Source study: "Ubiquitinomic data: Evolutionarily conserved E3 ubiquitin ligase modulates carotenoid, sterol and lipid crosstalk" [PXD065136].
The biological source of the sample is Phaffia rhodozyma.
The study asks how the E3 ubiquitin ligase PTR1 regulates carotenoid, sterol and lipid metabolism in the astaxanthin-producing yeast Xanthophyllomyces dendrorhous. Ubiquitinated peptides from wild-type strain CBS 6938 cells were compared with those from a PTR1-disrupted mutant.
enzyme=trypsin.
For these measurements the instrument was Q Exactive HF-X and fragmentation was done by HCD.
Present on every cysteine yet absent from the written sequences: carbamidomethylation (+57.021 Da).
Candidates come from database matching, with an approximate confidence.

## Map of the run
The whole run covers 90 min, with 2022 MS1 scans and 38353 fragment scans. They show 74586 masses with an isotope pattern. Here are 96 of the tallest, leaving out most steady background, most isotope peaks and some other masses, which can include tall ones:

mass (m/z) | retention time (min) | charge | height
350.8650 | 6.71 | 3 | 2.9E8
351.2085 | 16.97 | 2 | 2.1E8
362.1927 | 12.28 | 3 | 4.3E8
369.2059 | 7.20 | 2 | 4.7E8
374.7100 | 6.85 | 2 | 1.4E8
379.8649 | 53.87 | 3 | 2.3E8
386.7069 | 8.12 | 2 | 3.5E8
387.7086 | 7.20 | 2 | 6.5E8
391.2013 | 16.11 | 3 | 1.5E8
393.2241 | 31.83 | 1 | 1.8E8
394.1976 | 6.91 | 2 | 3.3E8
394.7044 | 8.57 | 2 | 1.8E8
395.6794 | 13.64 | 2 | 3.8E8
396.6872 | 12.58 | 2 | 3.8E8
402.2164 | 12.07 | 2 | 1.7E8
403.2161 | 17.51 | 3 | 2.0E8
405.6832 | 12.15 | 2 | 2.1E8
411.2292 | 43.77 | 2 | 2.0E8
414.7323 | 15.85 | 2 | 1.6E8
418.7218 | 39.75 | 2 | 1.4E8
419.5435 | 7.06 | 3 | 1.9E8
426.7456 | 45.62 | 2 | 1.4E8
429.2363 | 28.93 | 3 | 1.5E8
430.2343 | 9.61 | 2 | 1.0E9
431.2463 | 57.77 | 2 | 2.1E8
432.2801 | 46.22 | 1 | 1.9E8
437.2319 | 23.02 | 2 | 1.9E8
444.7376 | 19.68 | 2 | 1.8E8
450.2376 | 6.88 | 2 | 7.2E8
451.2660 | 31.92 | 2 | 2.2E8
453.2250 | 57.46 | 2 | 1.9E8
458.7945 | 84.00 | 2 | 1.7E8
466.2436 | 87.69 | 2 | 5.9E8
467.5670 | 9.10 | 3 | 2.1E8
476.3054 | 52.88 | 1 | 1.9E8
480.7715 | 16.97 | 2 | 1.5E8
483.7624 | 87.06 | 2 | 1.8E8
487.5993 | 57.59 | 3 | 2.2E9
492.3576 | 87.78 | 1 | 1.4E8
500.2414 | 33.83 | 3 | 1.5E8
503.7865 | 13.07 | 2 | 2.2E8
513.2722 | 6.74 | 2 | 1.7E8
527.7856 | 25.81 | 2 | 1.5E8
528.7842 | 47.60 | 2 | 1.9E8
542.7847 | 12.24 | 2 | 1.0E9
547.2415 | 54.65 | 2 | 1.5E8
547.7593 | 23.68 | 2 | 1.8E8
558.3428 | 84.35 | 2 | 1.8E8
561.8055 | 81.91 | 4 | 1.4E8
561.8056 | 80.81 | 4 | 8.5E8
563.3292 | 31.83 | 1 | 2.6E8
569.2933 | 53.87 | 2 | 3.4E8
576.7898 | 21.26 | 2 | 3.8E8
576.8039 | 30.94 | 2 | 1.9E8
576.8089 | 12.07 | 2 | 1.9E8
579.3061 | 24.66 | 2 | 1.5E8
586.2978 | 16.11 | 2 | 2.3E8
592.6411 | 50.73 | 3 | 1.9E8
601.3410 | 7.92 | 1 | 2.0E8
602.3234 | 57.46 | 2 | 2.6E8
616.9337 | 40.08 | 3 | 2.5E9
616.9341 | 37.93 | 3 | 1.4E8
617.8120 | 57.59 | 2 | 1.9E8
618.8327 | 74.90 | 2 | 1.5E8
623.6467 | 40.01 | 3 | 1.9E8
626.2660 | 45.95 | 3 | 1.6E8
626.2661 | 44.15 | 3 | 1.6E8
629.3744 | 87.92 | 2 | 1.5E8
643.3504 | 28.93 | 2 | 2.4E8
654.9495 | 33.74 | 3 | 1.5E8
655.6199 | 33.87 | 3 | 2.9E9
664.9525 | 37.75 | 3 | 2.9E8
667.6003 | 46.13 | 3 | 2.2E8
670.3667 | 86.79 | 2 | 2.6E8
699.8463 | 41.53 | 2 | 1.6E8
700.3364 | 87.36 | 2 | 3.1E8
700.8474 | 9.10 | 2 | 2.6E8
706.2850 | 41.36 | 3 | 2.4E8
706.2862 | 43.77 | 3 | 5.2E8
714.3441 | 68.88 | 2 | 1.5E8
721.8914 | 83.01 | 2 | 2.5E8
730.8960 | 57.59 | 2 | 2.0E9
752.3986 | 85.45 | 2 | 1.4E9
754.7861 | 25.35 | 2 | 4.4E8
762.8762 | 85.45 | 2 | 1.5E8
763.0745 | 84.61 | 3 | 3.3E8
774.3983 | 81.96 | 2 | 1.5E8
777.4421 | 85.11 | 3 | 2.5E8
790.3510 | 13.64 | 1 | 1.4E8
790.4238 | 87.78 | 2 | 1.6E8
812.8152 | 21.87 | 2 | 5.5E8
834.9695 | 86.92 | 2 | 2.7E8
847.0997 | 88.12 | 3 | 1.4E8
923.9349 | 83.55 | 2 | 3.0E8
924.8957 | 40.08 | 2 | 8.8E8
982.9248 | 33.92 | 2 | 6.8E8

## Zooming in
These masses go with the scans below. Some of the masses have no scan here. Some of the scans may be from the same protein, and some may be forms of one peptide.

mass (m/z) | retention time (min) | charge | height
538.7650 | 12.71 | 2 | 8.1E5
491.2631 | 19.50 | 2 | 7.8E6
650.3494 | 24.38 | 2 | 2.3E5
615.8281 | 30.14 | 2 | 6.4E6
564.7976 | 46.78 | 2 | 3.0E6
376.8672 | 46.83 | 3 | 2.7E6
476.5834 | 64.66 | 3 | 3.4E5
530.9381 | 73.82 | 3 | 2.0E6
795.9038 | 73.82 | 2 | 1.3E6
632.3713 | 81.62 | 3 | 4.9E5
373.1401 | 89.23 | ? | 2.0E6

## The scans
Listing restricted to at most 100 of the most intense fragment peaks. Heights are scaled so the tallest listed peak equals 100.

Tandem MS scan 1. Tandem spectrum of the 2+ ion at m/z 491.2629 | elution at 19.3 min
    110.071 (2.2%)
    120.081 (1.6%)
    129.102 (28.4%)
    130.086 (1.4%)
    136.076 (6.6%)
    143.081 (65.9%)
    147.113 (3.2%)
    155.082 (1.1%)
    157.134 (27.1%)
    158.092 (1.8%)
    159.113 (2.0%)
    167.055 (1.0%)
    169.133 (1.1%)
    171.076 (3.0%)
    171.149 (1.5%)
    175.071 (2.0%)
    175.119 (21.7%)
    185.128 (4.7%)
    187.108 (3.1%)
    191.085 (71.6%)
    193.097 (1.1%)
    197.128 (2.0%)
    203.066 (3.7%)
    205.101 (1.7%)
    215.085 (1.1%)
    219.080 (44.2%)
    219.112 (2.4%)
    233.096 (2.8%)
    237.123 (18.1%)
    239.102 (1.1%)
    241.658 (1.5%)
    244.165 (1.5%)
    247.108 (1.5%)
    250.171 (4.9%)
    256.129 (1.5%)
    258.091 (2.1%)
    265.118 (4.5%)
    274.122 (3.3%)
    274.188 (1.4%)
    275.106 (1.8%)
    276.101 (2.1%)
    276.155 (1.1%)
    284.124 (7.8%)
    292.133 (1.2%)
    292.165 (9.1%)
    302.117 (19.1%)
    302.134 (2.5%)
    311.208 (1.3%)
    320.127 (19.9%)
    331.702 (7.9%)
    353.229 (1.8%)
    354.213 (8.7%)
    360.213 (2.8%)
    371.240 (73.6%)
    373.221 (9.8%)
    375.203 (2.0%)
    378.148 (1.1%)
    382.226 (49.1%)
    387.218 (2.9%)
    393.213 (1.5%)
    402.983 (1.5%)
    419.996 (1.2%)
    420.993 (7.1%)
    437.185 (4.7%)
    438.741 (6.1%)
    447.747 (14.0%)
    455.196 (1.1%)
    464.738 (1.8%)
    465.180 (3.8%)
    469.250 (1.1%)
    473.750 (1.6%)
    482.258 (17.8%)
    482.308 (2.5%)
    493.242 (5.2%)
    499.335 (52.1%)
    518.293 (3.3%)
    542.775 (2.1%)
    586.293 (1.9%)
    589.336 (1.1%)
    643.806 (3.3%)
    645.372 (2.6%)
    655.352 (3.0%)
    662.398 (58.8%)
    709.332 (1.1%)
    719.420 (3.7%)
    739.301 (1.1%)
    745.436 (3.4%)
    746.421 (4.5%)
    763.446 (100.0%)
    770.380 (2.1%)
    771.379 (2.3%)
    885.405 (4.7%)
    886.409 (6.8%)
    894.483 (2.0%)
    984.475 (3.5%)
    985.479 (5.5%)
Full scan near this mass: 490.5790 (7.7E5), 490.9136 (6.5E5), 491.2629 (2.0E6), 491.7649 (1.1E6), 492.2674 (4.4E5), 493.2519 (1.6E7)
Candidate peptides:
- SMTYKPVR, 0.99
Fragment annotation:
* 136.076 = Imm-Y
* 158.092 = y1-17
* 169.133 = internal-PV-28
* 175.119 = y1
* 191.085 = a2
* 197.128 = internal-PV
* 205.101 = internal-MT-28
* 215.085 = internal-MT-18
* 219.080 = b2
* 233.096 = internal-MT
* 237.123 = internal-TY-28
* 241.658 = y4-17^2+
* 247.108 = internal-TY-18
* 250.171 = y4^2+
* 265.118 = internal-TY
* 274.188 = y2
* 292.133 = a3
* 292.165 = internal-YK
* 302.117 = b3-18
* 320.127 = b3
* 331.702 = y5^2+
* 353.229 = y3-18
* 354.213 = y3-17
* 371.240 = y3
* 373.221 = y6-18^2+
* 375.203 = internal-TYK-18
* 382.226 = y6^2+
* 393.213 = internal-TYK
* 438.741 = y7-18^2+
* 447.747 = y7^2+
* 465.180 = b4-18
* 482.258 = parent-18^2+
* 482.308 = y4-17
* 499.335 = y4
* 645.372 = y5-17
* 662.398 = y5
* 745.436 = y6-18
* 746.421 = y6-17
* 763.446 = y6
* 894.483 = y7

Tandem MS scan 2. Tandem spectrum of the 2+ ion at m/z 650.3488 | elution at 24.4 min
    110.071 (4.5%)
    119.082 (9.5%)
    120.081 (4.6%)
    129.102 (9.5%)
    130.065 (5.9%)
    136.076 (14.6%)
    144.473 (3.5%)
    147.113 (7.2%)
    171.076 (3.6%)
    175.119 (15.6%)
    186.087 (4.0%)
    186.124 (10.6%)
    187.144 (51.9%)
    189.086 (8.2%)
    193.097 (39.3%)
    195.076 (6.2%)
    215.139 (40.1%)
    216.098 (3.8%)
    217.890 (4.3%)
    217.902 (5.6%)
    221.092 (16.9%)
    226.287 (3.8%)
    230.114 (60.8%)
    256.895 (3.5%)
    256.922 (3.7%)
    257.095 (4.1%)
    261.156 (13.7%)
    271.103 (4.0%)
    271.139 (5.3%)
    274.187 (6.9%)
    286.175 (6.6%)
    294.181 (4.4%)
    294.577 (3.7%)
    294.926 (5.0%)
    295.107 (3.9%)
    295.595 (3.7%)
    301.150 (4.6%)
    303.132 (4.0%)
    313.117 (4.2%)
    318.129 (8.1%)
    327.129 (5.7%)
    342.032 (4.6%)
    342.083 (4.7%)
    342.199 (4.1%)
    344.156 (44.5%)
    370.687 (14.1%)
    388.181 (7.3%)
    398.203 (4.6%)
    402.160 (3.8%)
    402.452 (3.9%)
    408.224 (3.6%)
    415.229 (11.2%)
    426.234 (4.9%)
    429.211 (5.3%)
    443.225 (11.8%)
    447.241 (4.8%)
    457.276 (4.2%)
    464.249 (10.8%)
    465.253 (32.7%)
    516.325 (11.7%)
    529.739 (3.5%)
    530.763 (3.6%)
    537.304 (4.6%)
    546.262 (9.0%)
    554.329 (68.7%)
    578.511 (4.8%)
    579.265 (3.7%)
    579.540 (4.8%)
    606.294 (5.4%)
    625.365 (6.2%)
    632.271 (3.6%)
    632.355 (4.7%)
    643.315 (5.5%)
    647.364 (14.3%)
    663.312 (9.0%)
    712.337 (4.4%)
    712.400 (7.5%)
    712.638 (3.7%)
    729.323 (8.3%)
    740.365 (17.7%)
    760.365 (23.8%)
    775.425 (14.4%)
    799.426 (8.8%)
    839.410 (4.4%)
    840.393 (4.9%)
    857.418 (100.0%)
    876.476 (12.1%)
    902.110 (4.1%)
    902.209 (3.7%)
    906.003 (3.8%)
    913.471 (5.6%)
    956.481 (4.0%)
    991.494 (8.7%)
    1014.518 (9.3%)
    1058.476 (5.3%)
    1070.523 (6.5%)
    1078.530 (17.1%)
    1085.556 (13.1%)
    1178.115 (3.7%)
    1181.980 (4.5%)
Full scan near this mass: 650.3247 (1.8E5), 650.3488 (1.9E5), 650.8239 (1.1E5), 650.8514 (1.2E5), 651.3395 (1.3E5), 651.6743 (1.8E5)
Candidate peptides:
- TLATNSSAPPVNK, 0.99
Fragment annotation:
* 129.102 = y1-18
* 147.113 = y1
* 187.144 = a2
* 215.139 = b2
* 261.156 = y2
* 286.175 = b3
* 294.181 = internal-PPV
* 408.224 = internal-PPVN
* 457.276 = y4
* 537.304 = y5-17
* 554.329 = y5
* 625.365 = y6
* 712.400 = y7
* 799.426 = y8
* 913.471 = y9
* 1014.518 = y10
* 1085.556 = y11

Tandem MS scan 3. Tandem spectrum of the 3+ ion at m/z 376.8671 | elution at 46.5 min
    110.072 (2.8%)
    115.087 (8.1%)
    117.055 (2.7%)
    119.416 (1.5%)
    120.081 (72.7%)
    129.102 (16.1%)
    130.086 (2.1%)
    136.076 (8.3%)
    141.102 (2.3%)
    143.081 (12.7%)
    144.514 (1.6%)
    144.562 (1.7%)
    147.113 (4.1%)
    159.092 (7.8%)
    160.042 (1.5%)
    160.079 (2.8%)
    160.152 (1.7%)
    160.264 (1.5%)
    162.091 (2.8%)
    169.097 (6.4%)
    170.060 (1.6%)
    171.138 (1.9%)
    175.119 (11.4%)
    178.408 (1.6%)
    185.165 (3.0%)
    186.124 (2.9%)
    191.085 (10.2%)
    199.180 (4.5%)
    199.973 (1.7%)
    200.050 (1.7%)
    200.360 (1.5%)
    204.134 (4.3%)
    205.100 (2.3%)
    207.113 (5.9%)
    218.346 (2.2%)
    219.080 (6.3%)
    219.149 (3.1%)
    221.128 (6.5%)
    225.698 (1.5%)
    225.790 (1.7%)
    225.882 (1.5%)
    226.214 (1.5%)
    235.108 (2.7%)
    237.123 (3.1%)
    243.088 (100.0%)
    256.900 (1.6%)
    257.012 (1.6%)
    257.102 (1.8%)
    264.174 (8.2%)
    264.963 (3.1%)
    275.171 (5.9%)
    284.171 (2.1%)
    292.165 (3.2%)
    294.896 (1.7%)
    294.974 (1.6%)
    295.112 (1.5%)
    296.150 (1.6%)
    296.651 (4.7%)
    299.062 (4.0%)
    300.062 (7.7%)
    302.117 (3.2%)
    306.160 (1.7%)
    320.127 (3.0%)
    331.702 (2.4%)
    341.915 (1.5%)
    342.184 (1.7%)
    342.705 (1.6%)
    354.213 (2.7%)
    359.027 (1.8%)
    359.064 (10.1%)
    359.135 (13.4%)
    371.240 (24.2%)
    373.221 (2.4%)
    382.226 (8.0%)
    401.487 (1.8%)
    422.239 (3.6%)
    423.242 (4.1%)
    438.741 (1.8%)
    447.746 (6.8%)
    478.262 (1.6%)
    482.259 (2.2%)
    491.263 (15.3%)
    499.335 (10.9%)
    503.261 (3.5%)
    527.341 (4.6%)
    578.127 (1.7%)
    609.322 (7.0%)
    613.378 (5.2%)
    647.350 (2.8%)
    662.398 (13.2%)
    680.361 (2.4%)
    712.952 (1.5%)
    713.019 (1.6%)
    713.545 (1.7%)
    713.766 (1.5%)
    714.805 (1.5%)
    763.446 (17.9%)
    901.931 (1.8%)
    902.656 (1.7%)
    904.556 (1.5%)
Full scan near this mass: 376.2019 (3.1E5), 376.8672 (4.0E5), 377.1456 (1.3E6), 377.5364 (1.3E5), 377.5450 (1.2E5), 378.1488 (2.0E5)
Relative to scan 1, the neutral mass is about 147.07 Da heavier. Recurring here: scan 1's y1, y3, y4, y5, y5^2+, y6, y6^2+ and y7^2+.
Candidate peptides:
- FSMTYKPVR, 0.99
Fragment annotation:
* 120.081 = Imm-F
* 136.076 = Imm-Y
* 175.119 = y1
* 186.124 = y3^2+
* 207.113 = a2
* 235.108 = b2
* 302.117 = internal-SMT-18
* 320.127 = internal-SMT
* 331.702 = y5^2+
* 354.213 = y3-17
* 371.240 = y3
* 373.221 = y6-18^2+
* 382.226 = y6^2+
* 438.741 = y7-18^2+
* 447.746 = y7^2+
* 482.259 = y8-18^2+
* 491.263 = y8^2+
* 499.335 = y4
* 662.398 = y5
* 763.446 = y6

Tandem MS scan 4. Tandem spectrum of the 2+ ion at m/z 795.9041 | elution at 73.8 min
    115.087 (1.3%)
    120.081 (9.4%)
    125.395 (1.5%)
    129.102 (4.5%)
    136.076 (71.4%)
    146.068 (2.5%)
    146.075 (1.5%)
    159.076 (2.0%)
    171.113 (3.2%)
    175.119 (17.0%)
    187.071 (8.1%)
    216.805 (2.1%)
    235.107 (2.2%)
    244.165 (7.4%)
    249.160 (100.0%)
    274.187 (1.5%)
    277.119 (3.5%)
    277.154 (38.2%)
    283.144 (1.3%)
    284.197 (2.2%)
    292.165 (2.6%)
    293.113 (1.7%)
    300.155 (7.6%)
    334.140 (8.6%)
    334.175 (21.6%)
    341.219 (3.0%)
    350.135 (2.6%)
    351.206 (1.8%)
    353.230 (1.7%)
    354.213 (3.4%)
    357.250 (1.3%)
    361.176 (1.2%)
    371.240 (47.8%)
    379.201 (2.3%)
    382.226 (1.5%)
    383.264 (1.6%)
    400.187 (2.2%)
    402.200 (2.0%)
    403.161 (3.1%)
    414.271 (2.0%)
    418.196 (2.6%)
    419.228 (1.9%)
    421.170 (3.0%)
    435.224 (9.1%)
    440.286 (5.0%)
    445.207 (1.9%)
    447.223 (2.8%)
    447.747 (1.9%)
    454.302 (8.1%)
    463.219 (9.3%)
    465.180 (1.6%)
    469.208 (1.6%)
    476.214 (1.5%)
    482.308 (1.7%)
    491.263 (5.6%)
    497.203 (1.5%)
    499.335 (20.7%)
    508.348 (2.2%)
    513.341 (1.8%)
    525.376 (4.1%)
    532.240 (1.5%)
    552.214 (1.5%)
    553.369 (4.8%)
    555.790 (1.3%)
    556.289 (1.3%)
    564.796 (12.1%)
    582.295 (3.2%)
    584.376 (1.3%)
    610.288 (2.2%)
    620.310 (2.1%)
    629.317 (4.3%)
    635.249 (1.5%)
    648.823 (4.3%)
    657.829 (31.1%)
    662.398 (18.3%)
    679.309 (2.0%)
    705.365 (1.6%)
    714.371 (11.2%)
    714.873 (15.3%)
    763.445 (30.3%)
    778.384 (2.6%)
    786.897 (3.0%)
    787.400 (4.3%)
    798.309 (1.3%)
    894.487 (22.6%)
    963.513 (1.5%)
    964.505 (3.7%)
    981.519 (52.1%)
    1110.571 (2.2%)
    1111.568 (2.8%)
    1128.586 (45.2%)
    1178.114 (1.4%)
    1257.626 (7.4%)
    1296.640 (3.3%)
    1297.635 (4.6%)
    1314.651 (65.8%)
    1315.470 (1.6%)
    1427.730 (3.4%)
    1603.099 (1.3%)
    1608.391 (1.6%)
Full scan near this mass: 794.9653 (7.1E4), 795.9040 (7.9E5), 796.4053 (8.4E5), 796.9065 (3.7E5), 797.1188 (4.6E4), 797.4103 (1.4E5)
Against scan 3, this peptide measures about 462.21 Da heavier. Shared peaks include that scan's y1, y3, y4, y5, y6, y6^2+, y7^2+ and y8^2+.
Candidate peptides:
- YLGEFSMTYKPVR, 0.99
Fragment annotation:
* 120.081 = Imm-F
* 136.076 = Imm-Y
* 159.076 = internal-GE-28
* 171.113 = internal-LG
* 175.119 = y1
* 187.071 = internal-GE
* 235.107 = internal-FS
* 249.160 = a2
* 274.187 = y2
* 277.119 = internal-EF
* 277.154 = b2
* 292.165 = internal-YK
* 300.155 = internal-LGE
* 334.140 = internal-GEF
* 334.175 = b3
* 353.230 = y3-18
* 354.213 = y3-17
* 371.240 = y3
* 382.226 = y6^2+
* 421.170 = internal-GEFS
* 435.224 = a4
* 445.207 = b4-18
* 447.223 = internal-LGEF
* 447.747 = y7^2+
* 463.219 = b4
* 482.308 = y4-17
* 491.263 = y8^2+
* 499.335 = y4
* 555.790 = y9-18^2+
* 556.289 = y9-17^2+
* 564.796 = y9^2+
* 582.295 = a5
* 610.288 = b5
* 620.310 = y10-18^2+
* 629.317 = y10^2+
* 648.823 = y11-18^2+
* 657.829 = y11^2+
* 662.398 = y5
* 679.309 = b6-18
* 705.365 = y12-18^2+
* 714.371 = y12^2+
* 714.873 = y12^2+ iso1
* 763.445 = y6
* 786.897 = parent-18^2+
* 787.400 = parent-18^2+ iso1
* 894.487 = y7
* 963.513 = y8-18
* 981.519 = y8
* 1110.571 = y9-18
* 1111.568 = y9-17
* 1128.586 = y9
* 1257.626 = y10
* 1296.640 = y11-18
* 1297.635 = y11-18 iso1
* 1314.651 = y11
* 1427.730 = y12

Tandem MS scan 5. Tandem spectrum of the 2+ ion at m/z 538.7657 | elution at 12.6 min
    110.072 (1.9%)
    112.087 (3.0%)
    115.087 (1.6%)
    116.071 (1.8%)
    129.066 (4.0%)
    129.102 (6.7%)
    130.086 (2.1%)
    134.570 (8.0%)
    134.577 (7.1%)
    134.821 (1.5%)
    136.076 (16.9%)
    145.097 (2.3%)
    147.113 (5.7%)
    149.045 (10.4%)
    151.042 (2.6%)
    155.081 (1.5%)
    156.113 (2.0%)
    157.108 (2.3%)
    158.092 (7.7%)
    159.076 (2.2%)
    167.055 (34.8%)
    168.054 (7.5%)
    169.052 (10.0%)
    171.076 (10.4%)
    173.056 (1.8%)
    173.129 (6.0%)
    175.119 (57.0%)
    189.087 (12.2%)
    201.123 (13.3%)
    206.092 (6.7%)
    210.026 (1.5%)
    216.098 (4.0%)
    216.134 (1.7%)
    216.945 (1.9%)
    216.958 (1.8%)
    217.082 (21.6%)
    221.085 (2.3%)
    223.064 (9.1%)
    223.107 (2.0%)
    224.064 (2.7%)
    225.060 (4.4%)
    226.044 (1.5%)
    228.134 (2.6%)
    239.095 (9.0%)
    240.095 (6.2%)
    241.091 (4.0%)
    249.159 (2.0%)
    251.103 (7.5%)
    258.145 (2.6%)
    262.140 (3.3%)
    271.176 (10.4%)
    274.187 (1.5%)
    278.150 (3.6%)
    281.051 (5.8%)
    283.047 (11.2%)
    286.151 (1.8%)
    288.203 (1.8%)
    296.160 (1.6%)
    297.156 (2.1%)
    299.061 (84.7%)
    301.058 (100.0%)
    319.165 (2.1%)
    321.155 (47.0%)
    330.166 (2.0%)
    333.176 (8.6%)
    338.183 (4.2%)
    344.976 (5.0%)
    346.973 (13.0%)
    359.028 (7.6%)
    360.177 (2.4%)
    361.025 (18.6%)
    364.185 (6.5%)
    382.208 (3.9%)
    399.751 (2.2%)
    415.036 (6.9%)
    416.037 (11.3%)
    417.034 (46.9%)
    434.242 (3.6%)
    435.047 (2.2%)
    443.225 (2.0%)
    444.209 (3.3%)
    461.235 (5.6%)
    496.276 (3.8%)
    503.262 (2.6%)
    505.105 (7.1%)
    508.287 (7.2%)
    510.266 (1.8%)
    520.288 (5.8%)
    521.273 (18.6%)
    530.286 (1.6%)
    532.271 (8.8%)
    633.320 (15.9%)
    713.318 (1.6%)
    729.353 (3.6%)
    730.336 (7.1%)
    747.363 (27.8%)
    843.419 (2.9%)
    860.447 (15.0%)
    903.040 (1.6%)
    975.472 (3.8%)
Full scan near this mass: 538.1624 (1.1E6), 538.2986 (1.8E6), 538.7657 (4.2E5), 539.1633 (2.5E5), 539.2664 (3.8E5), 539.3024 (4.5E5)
Candidate peptides:
- TDINTAQGEK, 0.99
Fragment annotation:
* 129.102 = y1-18
* 130.086 = y1-17
* 147.113 = y1
* 189.087 = a2
* 217.082 = b2
* 258.145 = y2-18
* 330.166 = b3
* 333.176 = y3
* 443.225 = y4-18
* 444.209 = b4
* 461.235 = y4
* 532.271 = y5
* 633.320 = y6
* 729.353 = y7-18
* 730.336 = y7-17
* 747.363 = y7
* 843.419 = y8-17
* 860.447 = y8
* 975.472 = y9

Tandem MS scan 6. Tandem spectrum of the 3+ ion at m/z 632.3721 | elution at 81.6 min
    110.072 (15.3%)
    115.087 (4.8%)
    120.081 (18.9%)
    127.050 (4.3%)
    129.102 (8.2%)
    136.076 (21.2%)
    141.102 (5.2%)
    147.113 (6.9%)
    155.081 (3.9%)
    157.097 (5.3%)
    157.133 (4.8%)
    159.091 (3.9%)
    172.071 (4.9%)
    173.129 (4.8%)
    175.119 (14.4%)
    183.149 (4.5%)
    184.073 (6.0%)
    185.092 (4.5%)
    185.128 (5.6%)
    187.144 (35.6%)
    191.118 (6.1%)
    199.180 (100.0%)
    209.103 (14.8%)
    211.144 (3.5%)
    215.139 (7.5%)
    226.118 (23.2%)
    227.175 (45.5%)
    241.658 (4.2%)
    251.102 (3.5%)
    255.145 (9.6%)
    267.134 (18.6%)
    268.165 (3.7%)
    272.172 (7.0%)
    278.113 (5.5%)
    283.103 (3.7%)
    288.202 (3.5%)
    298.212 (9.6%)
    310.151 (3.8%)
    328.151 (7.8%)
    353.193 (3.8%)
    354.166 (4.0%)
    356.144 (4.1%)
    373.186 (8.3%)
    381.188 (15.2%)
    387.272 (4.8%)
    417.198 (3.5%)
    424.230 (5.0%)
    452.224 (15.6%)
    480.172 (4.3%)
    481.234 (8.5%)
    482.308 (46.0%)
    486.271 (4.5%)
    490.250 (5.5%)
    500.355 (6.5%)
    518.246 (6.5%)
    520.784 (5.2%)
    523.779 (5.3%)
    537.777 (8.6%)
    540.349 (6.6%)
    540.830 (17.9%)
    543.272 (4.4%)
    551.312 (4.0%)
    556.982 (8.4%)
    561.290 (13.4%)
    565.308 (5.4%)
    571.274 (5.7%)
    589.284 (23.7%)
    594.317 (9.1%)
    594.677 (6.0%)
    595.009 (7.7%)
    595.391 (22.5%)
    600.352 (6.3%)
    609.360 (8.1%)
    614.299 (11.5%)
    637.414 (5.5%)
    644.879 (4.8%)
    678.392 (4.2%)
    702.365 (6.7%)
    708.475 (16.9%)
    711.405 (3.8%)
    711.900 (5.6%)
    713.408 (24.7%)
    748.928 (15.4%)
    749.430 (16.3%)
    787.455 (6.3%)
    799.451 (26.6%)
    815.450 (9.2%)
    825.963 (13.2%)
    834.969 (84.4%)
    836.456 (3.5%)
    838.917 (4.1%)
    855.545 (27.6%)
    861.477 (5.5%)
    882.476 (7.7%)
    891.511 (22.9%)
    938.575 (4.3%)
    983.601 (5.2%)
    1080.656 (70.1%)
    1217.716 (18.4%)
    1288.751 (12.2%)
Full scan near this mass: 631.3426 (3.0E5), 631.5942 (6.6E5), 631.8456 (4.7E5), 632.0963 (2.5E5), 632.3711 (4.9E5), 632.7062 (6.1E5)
Candidate peptides:
- ILATAHAHPQFILPLPR, 0.99
Fragment annotation:
* 110.072 = Imm-H
* 120.081 = Imm-F
* 157.133 = internal-LA-28
* 175.119 = y1
* 183.149 = internal-LP-28
* 185.128 = internal-LA
* 199.180 = a2
* 209.103 = internal-AH
* 211.144 = internal-LP
* 226.118 = internal-PQ
* 227.175 = b2
* 241.658 = y4^2+
* 255.145 = y2-17
* 272.172 = y2
* 298.212 = b3
* 310.151 = internal-TAH
* 373.186 = internal-PQF
* 381.188 = internal-ATAH
* 417.198 = internal-AHAH
* 482.308 = y4
* 486.271 = internal-PQFI
* 520.784 = b10^2+
* 540.830 = y9^2+
* 556.982 = y15^3+
* 594.317 = b11^2+
* 594.677 = y16^3+
* 595.009 = y16^3+ iso1
* 595.391 = y5
* 609.360 = y10^2+
* 644.879 = y11^2+
* 678.392 = b7
* 708.475 = y6
* 713.408 = y12^2+
* 748.928 = y13^2+
* 749.430 = y13^2+ iso1
* 787.455 = a8
* 799.451 = y14^2+
* 815.450 = b8
* 825.963 = y15-18^2+
* 834.969 = y15^2+
* 855.545 = y7
* 891.511 = y16^2+
* 983.601 = y8
* 1080.656 = y9
* 1217.716 = y10
* 1288.751 = y11

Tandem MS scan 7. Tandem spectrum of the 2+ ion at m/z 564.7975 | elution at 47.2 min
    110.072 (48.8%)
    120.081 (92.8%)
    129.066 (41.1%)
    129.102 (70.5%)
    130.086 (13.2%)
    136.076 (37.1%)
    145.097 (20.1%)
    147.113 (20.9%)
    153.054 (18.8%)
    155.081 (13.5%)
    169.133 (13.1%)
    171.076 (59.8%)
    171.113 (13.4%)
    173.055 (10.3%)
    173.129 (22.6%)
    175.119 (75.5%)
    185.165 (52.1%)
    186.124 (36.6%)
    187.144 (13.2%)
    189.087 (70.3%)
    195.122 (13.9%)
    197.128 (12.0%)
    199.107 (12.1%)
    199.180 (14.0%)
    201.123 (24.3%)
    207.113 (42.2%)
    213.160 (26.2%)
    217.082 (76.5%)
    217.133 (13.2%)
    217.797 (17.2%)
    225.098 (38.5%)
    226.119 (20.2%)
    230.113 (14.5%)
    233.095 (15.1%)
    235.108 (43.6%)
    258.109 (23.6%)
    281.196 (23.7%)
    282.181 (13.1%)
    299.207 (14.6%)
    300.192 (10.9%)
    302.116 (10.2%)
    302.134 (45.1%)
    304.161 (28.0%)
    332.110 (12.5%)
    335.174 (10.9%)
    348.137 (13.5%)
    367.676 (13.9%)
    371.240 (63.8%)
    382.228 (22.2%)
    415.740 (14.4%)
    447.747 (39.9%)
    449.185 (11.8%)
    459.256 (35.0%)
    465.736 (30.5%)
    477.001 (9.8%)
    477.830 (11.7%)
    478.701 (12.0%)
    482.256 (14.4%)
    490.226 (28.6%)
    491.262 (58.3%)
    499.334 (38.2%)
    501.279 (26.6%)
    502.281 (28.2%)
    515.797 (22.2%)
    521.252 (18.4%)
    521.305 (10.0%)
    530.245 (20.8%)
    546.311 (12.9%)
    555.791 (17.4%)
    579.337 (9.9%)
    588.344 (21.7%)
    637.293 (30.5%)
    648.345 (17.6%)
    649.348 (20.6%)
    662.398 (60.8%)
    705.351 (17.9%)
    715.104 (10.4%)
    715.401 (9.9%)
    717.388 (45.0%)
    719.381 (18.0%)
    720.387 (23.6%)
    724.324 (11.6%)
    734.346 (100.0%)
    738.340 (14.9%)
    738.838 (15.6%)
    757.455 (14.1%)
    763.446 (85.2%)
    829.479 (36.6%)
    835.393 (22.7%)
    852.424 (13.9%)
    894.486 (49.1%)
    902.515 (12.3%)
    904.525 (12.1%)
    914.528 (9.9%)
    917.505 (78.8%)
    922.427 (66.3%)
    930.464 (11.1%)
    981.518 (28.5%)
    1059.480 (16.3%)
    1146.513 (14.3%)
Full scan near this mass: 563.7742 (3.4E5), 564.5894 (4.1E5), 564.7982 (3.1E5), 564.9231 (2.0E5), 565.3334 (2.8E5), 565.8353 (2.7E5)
The same neutral mass as scan 3, in a different charge state. Recurring here: that scan's y1, y3, y4, y5, y6, y6^2+, y7^2+ and y8^2+.
Candidate peptides:
- FSMTYKPVR, 0.99
Fragment annotation:
* 120.081 = Imm-F
* 136.076 = Imm-Y
* 175.119 = y1
* 207.113 = a2
* 235.108 = b2
* 348.137 = b3-18
* 371.240 = y3
* 382.228 = y6^2+
* 447.747 = y7^2+
* 449.185 = b4-18
* 482.256 = y8-18^2+
* 491.262 = y8^2+
* 499.334 = y4
* 555.791 = parent-18^2+
* 662.398 = y5
* 763.446 = y6
* 894.486 = y7
* 981.518 = y8

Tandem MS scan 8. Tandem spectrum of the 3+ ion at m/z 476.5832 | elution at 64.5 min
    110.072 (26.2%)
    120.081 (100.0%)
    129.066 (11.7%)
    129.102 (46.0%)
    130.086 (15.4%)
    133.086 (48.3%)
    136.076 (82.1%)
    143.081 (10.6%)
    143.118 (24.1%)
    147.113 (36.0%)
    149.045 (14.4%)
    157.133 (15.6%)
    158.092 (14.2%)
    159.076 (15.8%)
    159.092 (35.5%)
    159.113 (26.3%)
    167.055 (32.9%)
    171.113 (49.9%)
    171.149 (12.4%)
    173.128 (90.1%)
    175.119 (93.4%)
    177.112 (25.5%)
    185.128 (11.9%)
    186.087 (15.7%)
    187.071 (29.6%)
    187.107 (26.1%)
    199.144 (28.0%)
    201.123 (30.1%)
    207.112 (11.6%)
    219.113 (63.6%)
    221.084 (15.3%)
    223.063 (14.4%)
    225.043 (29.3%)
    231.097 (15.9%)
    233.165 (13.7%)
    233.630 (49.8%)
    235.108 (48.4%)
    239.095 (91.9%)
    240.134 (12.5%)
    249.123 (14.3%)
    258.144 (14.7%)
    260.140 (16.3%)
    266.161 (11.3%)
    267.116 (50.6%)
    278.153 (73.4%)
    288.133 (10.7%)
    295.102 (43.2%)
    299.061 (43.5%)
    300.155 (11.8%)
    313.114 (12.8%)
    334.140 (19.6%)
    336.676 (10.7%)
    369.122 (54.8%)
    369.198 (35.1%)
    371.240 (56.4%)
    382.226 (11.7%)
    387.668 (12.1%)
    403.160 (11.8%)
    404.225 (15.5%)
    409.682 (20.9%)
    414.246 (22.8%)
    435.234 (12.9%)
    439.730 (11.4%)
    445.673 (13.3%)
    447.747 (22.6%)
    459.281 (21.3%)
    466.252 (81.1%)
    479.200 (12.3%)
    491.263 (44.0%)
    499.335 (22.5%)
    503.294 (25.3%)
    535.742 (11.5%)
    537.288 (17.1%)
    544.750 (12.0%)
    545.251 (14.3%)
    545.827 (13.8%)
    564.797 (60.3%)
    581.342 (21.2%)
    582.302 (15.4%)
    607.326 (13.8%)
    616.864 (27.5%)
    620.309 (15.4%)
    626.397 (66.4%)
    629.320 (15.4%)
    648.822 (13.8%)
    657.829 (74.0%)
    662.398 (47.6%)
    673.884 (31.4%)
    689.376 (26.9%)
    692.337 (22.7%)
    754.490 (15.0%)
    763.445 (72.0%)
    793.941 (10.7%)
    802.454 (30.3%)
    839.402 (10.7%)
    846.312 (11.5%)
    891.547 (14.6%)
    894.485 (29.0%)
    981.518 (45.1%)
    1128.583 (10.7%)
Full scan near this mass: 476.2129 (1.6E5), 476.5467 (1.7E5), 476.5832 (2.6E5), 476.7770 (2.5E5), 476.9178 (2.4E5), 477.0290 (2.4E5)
Relative to scan 4, this peptide measures about 163.07 Da lighter. The peaks in common include that scan's y7, y7^2+, y8, y8^2+, y9, y9^2+, y10^2+ and y11^2+. Shifted by that mass: that scan's b3 to 171.113 (b2 here), b4 to 300.155 (b3 here).
Candidate peptides:
- LGEFSMTYKPVR, 0.99
Fragment annotation:
* 120.081 = Imm-F
* 136.076 = Imm-Y
* 143.118 = a2
* 158.092 = y1-17
* 171.113 = b2
* 175.119 = y1
* 300.155 = b3
* 334.140 = internal-GEF
* 371.240 = y3
* 382.226 = y6^2+
* 447.747 = y7^2+
* 491.263 = y8^2+
* 499.335 = y4
* 564.797 = y9^2+
* 620.309 = y10-18^2+
* 629.320 = y10^2+
* 648.822 = y11-18^2+
* 657.829 = y11^2+
* 662.398 = y5
* 763.445 = y6
* 894.485 = y7
* 981.518 = y8
* 1128.583 = y9

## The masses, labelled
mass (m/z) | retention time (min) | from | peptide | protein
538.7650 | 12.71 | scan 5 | TDINTAQGEK | Mitochondrial F1-ATPase assembly protein (A0A0F7SWS4)
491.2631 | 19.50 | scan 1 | SMTYKPVR | 40s ribosomal protein s15 (A0A0F7SH42)
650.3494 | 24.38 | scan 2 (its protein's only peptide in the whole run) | TLATNSSAPPVNK | Kinase-like protein (A0A0F7SXN1) (rests on one peptide)
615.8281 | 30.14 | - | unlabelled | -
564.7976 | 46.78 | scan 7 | FSMTYKPVR | 40s ribosomal protein s15 (A0A0F7SH42)
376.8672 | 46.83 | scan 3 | FSMTYKPVR | 40s ribosomal protein s15 (A0A0F7SH42)
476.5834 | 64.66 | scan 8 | LGEFSMTYKPVR | 40s ribosomal protein s15 (A0A0F7SH42)
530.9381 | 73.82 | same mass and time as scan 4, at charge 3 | YLGEFSMTYKPVR | 40s ribosomal protein s15 (A0A0F7SH42)
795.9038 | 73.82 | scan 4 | YLGEFSMTYKPVR | 40s ribosomal protein s15 (A0A0F7SH42)
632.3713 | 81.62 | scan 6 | ILATAHAHPQFILPLPR | Mitochondrial F1-ATPase assembly protein (A0A0F7SWS4)
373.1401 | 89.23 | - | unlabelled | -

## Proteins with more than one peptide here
- Scans 1, 3, 4, 7 and 8: 4 peptides of 40s ribosomal protein s15 (A0A0F7SH42, Phaffia rhodozyma). These scans cover residues 141-153 of its 171 residues.
- Scans 5 and 6: 2 peptides of Mitochondrial F1-ATPase assembly protein (A0A0F7SWS4, Phaffia rhodozyma). These scans cover residues 184-200 and 280-289 of its 353 residues.